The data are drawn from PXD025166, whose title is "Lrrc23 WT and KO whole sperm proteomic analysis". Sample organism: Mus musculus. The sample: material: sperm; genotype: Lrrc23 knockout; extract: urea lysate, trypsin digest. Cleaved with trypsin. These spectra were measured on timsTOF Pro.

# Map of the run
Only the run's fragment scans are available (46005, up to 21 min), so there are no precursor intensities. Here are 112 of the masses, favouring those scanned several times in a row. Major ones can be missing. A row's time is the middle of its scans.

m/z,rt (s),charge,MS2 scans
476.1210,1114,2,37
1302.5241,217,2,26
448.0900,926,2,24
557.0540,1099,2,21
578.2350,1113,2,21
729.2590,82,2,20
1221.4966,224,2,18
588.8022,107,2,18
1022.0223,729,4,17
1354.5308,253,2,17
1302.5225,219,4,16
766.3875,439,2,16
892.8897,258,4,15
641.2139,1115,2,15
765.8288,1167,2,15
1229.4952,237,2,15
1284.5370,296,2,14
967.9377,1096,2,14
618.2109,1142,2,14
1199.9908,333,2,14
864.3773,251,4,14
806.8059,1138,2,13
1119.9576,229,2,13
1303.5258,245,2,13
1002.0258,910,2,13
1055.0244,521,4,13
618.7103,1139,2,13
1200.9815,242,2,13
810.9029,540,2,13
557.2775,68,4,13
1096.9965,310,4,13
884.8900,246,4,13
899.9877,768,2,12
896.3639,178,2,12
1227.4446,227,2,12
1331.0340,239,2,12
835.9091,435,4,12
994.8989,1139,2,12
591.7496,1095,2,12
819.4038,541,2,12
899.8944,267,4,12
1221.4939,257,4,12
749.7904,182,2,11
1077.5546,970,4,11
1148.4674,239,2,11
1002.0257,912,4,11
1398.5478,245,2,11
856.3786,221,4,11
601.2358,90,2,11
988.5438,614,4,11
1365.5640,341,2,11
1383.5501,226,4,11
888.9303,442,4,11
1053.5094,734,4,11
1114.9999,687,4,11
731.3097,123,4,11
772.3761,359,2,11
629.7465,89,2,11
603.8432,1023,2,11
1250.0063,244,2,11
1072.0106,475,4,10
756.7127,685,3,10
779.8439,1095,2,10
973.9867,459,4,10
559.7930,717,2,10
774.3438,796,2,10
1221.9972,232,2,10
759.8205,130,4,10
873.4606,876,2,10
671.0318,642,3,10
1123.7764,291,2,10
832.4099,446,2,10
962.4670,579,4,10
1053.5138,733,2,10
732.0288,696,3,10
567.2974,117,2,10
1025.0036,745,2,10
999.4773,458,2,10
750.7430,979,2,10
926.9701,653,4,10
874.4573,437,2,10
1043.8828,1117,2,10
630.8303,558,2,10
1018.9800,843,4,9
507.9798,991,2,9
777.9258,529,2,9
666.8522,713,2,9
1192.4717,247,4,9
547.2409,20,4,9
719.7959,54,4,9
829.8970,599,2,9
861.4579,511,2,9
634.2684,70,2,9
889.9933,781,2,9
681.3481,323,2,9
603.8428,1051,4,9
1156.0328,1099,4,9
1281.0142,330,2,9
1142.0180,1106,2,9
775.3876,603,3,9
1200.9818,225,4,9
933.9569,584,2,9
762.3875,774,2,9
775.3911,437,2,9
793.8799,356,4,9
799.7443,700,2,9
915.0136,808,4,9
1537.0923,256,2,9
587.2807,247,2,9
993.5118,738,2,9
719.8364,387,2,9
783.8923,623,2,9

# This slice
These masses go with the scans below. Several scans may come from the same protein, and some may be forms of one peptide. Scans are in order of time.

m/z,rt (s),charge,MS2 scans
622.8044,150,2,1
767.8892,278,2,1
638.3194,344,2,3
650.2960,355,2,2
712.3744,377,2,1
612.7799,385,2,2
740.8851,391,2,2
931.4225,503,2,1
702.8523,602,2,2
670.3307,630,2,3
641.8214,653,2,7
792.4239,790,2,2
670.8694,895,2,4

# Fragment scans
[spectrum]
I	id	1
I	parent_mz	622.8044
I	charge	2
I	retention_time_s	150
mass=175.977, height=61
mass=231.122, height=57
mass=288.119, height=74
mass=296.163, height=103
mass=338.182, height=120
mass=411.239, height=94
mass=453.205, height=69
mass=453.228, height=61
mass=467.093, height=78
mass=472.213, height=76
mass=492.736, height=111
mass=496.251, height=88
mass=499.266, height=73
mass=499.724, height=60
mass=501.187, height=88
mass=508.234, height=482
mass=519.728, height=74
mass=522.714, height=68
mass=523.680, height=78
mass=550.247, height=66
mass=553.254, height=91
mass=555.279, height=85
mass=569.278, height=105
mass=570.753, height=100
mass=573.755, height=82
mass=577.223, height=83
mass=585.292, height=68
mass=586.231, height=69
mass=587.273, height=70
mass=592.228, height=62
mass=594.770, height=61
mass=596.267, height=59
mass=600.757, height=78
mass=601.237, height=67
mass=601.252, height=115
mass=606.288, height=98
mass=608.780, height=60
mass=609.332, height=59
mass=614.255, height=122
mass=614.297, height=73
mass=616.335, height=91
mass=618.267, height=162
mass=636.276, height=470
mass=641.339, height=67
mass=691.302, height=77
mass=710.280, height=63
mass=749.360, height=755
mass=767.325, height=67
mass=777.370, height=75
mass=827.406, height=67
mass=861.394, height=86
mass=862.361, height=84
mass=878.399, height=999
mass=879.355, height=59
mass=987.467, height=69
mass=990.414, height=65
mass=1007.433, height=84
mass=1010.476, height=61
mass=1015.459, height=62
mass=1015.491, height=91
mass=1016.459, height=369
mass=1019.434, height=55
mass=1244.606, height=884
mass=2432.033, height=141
Fragment ions:
636.276  y5
749.360  y6
878.399  y7
1015.459  y8
508.234  y8(2+)
496.251  b4
609.332  b5
618.267  y5-H2O
499.724  y8-NH3(2+)
296.163  b5-H2O(2+)
614.297  precursor-NH3(2+)
1244.606  precursor
Proposed peptides:
1. TKHEISEMNR, 80%
2. none of these, 20%

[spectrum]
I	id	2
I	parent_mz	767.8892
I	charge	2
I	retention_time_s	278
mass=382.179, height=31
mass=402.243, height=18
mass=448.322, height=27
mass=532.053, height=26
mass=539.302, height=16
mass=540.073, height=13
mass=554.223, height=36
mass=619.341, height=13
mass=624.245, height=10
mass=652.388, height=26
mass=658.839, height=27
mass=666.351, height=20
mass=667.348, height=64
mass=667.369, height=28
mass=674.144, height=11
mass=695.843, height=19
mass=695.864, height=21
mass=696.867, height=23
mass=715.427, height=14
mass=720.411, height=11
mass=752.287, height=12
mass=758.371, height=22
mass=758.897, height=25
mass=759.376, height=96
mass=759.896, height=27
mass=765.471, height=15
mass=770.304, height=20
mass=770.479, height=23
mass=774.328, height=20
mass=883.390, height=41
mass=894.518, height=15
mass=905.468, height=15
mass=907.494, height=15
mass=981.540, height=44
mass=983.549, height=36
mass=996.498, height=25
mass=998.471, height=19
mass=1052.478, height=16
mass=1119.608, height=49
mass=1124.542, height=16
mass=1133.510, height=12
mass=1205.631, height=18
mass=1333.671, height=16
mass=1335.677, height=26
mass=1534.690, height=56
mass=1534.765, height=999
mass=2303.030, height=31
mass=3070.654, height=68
Fragment ions:
402.243  y3
539.302  y4
652.388  y5
765.471  y6
894.518  y7
981.540  y8
1205.631  y10
1333.671  y12
667.348  y12(2+)
695.864  y13(2+)
554.223  b6
770.304  b8
883.390  b9
658.839  y12-NH3(2+)
752.287  b8-H2O
758.897  precursor-H2O(2+)
759.376  precursor-NH3(2+)
1534.765  precursor
Proposed peptides:
1. (+57.02)-SGGASHSELIHNLR, 65%
2. none of these, 35%

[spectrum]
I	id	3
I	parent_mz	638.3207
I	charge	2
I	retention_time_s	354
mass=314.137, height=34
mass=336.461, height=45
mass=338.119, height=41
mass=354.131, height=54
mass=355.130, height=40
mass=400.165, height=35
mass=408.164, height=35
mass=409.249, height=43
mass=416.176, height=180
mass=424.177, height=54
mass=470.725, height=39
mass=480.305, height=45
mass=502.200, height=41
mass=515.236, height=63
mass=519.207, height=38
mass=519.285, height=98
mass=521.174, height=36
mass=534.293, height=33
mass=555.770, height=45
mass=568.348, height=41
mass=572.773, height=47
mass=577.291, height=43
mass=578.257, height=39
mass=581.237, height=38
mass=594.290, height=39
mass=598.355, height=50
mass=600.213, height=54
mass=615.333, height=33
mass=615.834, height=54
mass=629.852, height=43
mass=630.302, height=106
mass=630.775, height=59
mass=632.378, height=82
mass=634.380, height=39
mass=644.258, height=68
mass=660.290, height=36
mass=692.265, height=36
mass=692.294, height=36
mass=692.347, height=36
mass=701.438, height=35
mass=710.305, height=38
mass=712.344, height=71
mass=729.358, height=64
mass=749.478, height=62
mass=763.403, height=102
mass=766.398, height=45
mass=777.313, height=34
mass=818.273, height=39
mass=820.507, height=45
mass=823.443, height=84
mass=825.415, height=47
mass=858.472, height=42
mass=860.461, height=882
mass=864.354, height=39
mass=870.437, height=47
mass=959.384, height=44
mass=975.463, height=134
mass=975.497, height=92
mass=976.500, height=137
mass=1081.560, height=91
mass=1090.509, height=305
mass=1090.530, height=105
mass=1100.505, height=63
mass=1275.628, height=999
Fragment ions:
519.285  y5
632.378  y6
763.403  y7
860.461  y8
975.497  y9
1090.530  y10
416.176  b3
870.437  b7
470.725  b8-NH3(2+)
1275.628  precursor
Proposed peptides:
1. (+57.02)-KDDPMLLSSGR, 60%
2. K(+57.02)DDPMLLSSGR, 25%

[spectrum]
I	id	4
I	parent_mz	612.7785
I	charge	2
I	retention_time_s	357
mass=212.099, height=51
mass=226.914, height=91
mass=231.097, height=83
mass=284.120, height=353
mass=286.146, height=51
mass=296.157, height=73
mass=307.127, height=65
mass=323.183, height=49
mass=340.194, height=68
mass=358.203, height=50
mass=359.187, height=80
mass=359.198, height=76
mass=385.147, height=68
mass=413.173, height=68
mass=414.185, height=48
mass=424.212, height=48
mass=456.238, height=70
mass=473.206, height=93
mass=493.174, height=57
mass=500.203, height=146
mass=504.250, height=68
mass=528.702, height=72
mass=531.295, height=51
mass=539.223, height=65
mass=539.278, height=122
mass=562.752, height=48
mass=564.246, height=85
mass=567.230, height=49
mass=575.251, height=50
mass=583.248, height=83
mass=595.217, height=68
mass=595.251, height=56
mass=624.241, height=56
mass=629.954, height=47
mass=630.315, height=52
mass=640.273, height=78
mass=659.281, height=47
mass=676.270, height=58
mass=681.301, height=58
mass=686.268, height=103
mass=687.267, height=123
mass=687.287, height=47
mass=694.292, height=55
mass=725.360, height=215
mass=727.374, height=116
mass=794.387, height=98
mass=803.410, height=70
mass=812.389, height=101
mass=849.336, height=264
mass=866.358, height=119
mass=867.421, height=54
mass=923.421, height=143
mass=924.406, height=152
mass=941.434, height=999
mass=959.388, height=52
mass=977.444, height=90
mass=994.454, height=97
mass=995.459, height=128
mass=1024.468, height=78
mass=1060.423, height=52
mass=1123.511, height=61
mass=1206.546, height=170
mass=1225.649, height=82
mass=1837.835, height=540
Fragment ions:
539.278  y4
725.360  y5
812.389  y6
941.434  y7
284.120  b3
413.173  b4
500.203  b5
686.268  b6
849.336  b7
358.203  y3-H2O
359.187  y3-NH3
794.387  y6-H2O
923.421  y7-H2O
924.406  y7-NH3
994.454  y8-H2O
995.459  y8-NH3
1123.511  y9-H2O
562.752  y9-NH3(2+)
959.388  b8-H2O
1060.423  b9-H2O
Proposed peptides:
1. T(-18.01)EAESWYQTK, 30%
2. TE(-18.01)AESWYQTK, 15%
3. TEAE(-18.01)SWYQTK, 10%
4. none of these, 45%

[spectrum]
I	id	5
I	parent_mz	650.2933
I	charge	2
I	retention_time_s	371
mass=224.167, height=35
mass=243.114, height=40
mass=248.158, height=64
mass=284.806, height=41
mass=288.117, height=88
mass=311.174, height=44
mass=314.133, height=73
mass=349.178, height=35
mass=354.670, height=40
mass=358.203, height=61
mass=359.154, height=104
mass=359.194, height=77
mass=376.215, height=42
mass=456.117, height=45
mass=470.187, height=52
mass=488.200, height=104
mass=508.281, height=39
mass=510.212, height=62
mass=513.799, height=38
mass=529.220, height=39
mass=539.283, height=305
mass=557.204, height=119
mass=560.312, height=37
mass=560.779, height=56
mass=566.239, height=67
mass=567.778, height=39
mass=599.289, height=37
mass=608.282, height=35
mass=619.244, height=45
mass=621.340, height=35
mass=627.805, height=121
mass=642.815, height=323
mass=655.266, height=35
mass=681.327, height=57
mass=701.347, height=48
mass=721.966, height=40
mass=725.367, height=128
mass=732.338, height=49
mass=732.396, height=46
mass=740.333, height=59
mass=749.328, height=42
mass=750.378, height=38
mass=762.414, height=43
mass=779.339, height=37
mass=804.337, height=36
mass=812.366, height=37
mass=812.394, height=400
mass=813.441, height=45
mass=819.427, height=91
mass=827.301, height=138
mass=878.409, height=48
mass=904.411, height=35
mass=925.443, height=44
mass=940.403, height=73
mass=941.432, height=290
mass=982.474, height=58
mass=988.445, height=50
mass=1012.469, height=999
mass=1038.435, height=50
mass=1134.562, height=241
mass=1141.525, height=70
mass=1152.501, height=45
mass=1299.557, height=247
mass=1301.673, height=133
Fragment ions:
248.158  y2
376.215  y3
539.283  y4
725.367  y5
812.394  y6
941.432  y7
1012.469  y8
1141.525  y9
288.117  b2
359.154  b3
488.200  b4
358.203  y3-H2O
359.194  y3-NH3
354.670  y5-NH3(2+)
470.187  b4-H2O
Proposed peptides:
1. (+57.02)-TEAESWYQTK, 65%
2. TE(+57.02)AESWYQTK, 15%
3. none of these, 20%

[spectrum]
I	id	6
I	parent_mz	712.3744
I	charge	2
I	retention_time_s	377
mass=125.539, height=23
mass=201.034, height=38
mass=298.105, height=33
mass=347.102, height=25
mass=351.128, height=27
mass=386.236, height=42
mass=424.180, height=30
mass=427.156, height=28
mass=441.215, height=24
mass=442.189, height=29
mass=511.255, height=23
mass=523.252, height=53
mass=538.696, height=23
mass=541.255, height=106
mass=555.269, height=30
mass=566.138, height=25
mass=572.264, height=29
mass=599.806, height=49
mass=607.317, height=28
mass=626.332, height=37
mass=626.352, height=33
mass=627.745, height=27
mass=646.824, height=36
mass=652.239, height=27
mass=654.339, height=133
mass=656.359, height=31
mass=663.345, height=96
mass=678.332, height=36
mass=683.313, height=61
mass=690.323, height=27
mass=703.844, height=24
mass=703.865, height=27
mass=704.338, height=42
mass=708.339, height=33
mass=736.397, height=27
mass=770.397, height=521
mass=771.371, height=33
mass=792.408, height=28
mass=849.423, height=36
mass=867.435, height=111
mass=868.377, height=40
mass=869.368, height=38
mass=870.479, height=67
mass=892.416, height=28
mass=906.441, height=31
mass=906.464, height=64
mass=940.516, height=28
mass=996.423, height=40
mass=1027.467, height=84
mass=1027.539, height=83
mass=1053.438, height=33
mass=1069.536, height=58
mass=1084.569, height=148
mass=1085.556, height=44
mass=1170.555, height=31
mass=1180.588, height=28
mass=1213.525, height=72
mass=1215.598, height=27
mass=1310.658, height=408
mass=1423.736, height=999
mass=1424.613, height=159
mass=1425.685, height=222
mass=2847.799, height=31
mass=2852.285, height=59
Fragment ions:
386.236  y4
770.397  y8
940.516  y10
1027.539  y11
1084.569  y12
607.317  y13(2+)
1310.658  y14
555.269  b6
654.339  b7
1180.588  b13
646.824  y14-H2O(2+)
626.352  a7
703.865  precursor-NH3(2+)
1423.736  precursor
Proposed peptides:
1. IPEGSAVPATDAAPK, 99%

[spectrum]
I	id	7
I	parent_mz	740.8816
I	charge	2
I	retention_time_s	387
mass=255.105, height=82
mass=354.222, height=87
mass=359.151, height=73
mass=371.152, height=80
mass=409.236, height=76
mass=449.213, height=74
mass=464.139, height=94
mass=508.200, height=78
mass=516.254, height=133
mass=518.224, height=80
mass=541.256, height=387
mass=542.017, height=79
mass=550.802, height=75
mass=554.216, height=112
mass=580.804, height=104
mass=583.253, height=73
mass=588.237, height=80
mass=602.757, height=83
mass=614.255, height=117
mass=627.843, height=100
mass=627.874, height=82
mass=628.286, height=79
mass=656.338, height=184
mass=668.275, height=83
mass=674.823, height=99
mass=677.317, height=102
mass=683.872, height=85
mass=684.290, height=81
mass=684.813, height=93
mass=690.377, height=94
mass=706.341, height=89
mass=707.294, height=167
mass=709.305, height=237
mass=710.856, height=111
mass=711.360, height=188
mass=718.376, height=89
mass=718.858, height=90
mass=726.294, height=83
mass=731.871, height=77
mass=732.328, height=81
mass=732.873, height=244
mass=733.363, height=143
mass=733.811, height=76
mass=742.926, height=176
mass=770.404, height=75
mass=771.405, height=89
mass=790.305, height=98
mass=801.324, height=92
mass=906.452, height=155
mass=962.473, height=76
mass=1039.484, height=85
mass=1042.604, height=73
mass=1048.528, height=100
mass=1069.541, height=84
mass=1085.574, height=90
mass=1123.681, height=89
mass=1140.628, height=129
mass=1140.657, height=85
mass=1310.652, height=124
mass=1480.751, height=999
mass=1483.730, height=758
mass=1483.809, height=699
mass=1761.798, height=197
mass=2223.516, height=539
Fragment ions:
770.404  y8
1310.652  y14
541.256  b5
711.360  b7
656.338  y7-NH3
731.871  precursor-H2O(2+)
Proposed peptides:
1. (+57.02)-IPEGSAVPATDAAPK, 30%
2. none of these, 70%

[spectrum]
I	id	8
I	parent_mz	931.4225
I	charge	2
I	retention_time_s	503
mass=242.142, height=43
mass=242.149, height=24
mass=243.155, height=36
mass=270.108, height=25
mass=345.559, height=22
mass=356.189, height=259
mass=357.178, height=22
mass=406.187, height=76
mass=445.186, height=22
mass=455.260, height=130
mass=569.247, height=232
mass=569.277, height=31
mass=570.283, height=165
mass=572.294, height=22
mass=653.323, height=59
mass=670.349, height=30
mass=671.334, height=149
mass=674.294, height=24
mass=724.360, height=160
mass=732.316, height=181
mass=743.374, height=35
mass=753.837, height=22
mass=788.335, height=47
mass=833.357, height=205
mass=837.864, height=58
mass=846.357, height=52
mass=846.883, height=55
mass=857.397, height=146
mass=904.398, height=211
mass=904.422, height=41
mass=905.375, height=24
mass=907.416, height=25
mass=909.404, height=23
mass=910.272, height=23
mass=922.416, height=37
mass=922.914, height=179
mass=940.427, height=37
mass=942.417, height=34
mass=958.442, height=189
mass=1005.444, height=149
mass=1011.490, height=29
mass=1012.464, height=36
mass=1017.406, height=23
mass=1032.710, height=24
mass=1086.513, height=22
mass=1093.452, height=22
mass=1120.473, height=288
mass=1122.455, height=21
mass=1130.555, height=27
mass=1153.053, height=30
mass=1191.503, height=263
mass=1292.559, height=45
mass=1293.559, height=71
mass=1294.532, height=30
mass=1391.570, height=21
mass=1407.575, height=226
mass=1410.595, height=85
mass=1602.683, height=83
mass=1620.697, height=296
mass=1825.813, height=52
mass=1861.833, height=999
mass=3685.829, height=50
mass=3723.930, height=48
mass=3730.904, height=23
Fragment ions:
406.187  y3
569.247  y4
732.316  y5
833.357  y6
904.398  y7
1005.444  y8
1120.473  y9
1191.503  y10
1292.559  y11
1407.575  y12
753.837  y13(2+)
1620.697  y14
846.357  y15(2+)
242.149  b2
356.189  b3
455.260  b4
570.283  b5
671.334  b6
857.397  b8
958.442  b9
1602.683  y14-H2O
837.864  y15-NH3(2+)
653.323  b6-H2O
724.360  b7-H2O
940.427  b9-H2O
1011.490  b10-H2O
1012.464  b10-NH3
922.416  precursor-H2O(2+)
922.914  precursor-NH3(2+)
1861.833  precursor
1293.559  y11+i
Proposed peptides:
1. (+57.02)-IANVDTADTATYYC(+57.02)AR, 85%
2. none of these, 15%

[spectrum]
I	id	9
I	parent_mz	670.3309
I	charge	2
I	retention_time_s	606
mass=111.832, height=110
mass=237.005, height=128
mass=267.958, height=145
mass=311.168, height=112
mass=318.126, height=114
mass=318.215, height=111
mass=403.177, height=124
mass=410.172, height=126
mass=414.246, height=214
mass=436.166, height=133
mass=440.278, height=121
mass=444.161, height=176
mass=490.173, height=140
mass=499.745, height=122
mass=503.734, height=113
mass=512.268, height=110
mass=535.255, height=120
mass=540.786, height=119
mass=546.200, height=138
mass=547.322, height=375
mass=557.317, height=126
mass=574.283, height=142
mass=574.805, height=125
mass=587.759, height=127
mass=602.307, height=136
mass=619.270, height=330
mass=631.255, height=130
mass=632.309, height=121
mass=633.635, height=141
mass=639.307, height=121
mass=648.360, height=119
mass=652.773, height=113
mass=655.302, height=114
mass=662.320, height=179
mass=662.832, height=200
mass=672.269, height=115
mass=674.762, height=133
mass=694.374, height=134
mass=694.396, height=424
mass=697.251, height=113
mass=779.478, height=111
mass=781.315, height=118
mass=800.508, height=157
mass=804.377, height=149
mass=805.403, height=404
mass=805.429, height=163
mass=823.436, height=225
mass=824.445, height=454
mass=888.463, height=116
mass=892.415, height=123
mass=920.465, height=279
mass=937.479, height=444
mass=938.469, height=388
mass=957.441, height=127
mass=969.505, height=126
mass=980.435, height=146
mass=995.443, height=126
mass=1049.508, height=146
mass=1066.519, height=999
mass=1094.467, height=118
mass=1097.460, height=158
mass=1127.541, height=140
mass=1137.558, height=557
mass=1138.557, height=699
Fragment ions:
547.322  y4
694.396  y5
823.436  y6
937.479  y7
1066.519  y8
1137.558  y9
403.177  b4
892.415  b8
805.429  y6-H2O
920.465  y7-NH3
1049.508  y8-NH3
1138.557  y9+i
Proposed peptides:
1. TTAENEFVM(+57.02)LK, 70%
2. none of these, 30%

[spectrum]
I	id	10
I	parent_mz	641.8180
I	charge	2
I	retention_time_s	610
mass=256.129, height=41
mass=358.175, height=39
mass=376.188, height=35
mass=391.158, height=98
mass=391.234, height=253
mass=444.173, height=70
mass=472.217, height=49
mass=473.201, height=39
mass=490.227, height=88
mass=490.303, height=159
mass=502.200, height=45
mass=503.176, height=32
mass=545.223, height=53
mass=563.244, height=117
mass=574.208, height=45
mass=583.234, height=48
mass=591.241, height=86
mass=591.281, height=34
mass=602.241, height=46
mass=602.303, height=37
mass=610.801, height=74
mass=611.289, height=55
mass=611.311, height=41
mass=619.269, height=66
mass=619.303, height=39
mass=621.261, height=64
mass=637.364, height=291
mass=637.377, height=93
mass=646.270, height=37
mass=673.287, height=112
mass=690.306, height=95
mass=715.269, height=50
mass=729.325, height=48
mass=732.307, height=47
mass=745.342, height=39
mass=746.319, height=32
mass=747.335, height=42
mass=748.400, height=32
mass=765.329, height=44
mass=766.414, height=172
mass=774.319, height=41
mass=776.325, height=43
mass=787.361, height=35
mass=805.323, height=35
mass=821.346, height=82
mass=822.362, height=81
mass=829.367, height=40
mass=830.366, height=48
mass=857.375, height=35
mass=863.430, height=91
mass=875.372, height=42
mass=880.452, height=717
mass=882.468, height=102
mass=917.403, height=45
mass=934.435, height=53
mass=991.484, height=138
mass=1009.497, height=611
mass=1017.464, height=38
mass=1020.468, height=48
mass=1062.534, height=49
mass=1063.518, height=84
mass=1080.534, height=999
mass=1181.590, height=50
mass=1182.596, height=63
Fragment ions:
391.234  y3
490.303  y4
637.377  y5
766.414  y6
880.452  y7
1009.497  y8
1080.534  y9
1181.590  y10
646.270  b6
748.400  y6-H2O
863.430  y7-NH3
991.484  y8-H2O
1062.534  y9-H2O
1063.518  y9-NH3
256.129  b3-H2O
875.372  b8-NH3
358.175  int EFV-H2O
376.188  int EFV
391.158  int NEF
444.173  int AENE
490.227  int NEFV
1182.596  y10+i
Proposed peptides:
1. TTAENEFVMLK, 99%

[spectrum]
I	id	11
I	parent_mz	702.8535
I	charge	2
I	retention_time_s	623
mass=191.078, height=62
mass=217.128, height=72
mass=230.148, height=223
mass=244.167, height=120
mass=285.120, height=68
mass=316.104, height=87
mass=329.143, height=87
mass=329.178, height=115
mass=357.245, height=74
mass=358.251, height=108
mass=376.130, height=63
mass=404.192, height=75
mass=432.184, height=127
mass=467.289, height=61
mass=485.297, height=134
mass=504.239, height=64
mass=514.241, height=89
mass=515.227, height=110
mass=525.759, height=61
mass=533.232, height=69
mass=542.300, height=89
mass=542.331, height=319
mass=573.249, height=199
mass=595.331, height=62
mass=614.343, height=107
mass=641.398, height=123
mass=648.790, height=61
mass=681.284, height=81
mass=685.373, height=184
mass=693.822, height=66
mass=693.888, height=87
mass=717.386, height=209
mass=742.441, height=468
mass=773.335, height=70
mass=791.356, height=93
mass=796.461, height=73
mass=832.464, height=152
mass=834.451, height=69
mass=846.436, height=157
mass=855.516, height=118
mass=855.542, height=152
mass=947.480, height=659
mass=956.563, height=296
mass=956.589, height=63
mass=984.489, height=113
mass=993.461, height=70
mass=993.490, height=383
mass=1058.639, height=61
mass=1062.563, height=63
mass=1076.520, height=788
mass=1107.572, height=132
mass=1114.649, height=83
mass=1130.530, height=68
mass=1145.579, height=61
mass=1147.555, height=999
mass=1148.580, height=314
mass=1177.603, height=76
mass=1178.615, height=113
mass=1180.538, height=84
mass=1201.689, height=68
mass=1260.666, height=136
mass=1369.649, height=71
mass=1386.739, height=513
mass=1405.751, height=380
Fragment ions:
357.245  y3
614.343  y5
832.464  y7
947.480  y8
1076.520  y9
1147.555  y10
1260.666  y11
329.178  b3
573.249  b5
791.356  b7
1130.530  y10-NH3
773.335  b7-H2O
230.148  a2
329.143  int AEQ
Proposed peptides:
1. (+57.02)-SLAEDFAEQPIK, 80%
2. none of these, 20%

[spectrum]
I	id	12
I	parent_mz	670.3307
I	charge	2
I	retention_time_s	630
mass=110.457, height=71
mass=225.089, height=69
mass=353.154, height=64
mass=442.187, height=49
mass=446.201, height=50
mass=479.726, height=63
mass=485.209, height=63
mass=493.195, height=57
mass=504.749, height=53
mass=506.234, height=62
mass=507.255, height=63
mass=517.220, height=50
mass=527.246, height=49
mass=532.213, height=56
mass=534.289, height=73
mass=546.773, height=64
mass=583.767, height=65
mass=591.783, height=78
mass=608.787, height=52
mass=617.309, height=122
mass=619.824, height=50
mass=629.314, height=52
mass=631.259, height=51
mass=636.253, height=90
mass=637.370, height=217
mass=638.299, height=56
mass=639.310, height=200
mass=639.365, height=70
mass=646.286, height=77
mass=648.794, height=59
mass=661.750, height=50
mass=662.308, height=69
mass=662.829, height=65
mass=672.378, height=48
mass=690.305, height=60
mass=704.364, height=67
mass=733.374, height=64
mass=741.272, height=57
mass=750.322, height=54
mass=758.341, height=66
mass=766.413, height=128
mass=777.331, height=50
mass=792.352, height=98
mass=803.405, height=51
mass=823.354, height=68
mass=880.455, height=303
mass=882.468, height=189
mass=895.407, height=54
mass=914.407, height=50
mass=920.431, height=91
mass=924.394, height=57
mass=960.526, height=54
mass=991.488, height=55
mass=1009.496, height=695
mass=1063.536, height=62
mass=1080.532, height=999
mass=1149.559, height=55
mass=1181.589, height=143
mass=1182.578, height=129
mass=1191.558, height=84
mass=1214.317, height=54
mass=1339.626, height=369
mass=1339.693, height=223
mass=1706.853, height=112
Compared with scan 10, the neutral mass is about 57.03 Da heavier. The peaks in common include scan 10's y5, y6, y7, y8, y9 and y10.
Fragment ions:
637.370  y5
766.413  y6
880.455  y7
1009.496  y8
1080.532  y9
1181.589  y10
991.488  y8-H2O
442.187  b4-H2O
Proposed peptides:
1. (+57.02)-TTAENEFVMLK, 80%
2. none of these, 20%

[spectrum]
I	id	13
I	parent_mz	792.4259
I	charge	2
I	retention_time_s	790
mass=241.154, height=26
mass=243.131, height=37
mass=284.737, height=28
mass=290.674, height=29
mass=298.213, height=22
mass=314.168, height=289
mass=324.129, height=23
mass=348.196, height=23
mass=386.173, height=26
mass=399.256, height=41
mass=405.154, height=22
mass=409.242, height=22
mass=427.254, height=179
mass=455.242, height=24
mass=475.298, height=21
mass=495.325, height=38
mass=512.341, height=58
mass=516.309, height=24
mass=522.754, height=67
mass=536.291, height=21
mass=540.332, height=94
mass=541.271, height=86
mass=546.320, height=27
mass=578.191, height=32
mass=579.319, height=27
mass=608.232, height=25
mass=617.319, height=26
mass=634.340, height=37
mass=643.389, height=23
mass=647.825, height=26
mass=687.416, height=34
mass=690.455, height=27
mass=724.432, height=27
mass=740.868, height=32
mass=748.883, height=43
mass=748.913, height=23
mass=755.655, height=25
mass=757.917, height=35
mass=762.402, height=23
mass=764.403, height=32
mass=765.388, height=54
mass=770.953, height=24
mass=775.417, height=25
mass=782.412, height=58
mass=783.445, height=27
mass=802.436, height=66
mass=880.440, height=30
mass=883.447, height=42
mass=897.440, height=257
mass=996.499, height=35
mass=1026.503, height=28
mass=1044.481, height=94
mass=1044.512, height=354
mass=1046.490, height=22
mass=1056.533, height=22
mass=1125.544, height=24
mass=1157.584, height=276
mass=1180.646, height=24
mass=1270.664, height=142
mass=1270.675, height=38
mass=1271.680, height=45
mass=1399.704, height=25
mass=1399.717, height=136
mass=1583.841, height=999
Fragment ions:
541.271  y5
782.412  y7
897.440  y8
1044.512  y9
522.754  y9(2+)
1157.584  y10
1270.675  y11
1399.717  y12
314.168  b3
427.254  b4
540.332  b5
687.416  b6
802.436  b7
1180.646  b10
764.403  y7-H2O
765.388  y7-NH3
1026.503  y9-H2O
409.242  b4-H2O
399.256  a4
512.341  a5
1583.841  precursor
324.129  int HEG
1271.680  y11+i
Proposed peptides:
1. ALELLFDQLHEGAK, 99%

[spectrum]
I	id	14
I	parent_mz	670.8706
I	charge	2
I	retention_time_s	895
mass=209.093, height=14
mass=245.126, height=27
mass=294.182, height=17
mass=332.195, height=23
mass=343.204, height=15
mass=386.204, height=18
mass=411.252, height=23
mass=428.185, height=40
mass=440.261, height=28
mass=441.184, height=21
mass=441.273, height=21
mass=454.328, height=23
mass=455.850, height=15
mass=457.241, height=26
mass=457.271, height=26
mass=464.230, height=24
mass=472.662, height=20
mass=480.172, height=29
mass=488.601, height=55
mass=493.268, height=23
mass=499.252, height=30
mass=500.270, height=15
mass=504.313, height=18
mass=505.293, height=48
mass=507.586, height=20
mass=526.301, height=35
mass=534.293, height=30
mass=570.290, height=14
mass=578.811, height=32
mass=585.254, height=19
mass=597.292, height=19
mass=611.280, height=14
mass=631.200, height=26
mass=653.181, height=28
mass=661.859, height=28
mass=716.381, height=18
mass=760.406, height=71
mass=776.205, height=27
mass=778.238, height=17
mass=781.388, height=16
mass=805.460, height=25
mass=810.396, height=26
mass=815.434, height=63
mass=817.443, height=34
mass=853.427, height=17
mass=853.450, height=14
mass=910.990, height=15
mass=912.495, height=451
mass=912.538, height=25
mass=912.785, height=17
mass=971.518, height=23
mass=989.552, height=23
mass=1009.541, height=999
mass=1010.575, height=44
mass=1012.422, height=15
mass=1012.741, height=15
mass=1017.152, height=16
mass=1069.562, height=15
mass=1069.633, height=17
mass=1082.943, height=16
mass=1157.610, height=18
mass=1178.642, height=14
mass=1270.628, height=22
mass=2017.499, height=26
Fragment ions:
343.204  y3
440.261  y4
716.381  y6
815.434  y7
912.495  y8
1009.541  y9
578.811  y10(2+)
332.195  b3
526.301  b5
1069.562  b10
570.290  y10-NH3(2+)
661.859  precursor-H2O(2+)
245.126  int FP
294.182  int PPV
Proposed peptides:
1. ALFPPVEFPAPR, 99%

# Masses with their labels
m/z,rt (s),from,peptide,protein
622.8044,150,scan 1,TKHEISEMNR (uncertain),"KRT5 of Homo sapiens (or a close relative), a contaminant, if the peptide is right"
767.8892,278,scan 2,(+57.02)-SGGASHSELIHNLR (uncertain),"Pcmt1, if the peptide is right"
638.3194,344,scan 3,(+57.02)-KDDPMLLSSGR (site uncertain),Pcmt1
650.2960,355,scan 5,(+57.02)-TEAESWYQTK (uncertain),"KRT5 of Homo sapiens (or a close relative), a contaminant, if the peptide is right"
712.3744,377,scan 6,IPEGSAVPATDAAPK,Septin9
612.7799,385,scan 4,T(-18.01)EAESWYQTK (only a guess),"KRT5 of Homo sapiens (or a close relative), a contaminant, if the peptide is right"
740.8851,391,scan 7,(+57.02)-IPEGSAVPATDAAPK (only a guess),"Septin9, if the peptide is right"
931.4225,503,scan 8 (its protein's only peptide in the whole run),(+57.02)-IANVDTADTATYYC(+57.02)AR,Ighv8-8 (rests on one peptide)
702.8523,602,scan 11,(+57.02)-SLAEDFAEQPIK (uncertain),"Hyou1, if the peptide is right"
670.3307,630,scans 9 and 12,(+57.02)-TTAENEFVMLK (uncertain),"KRT5 of Homo sapiens (or a close relative), a contaminant, if the peptide is right"
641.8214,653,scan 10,TTAENEFVMLK,"KRT5 of Homo sapiens (or a close relative), a contaminant"
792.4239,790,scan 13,ALELLFDQLHEGAK,Pcmt1
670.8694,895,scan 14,ALFPPVEFPAPR,Fasn

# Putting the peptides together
- Scans 3 and 13: 2 peptides of Protein-L-isoaspartate(D-aspartate) O-methyltransferase (Pcmt1, P23506). These scans cover residues 68-81 and 125-135 of its 227 residues. Scan 2 may belong here too.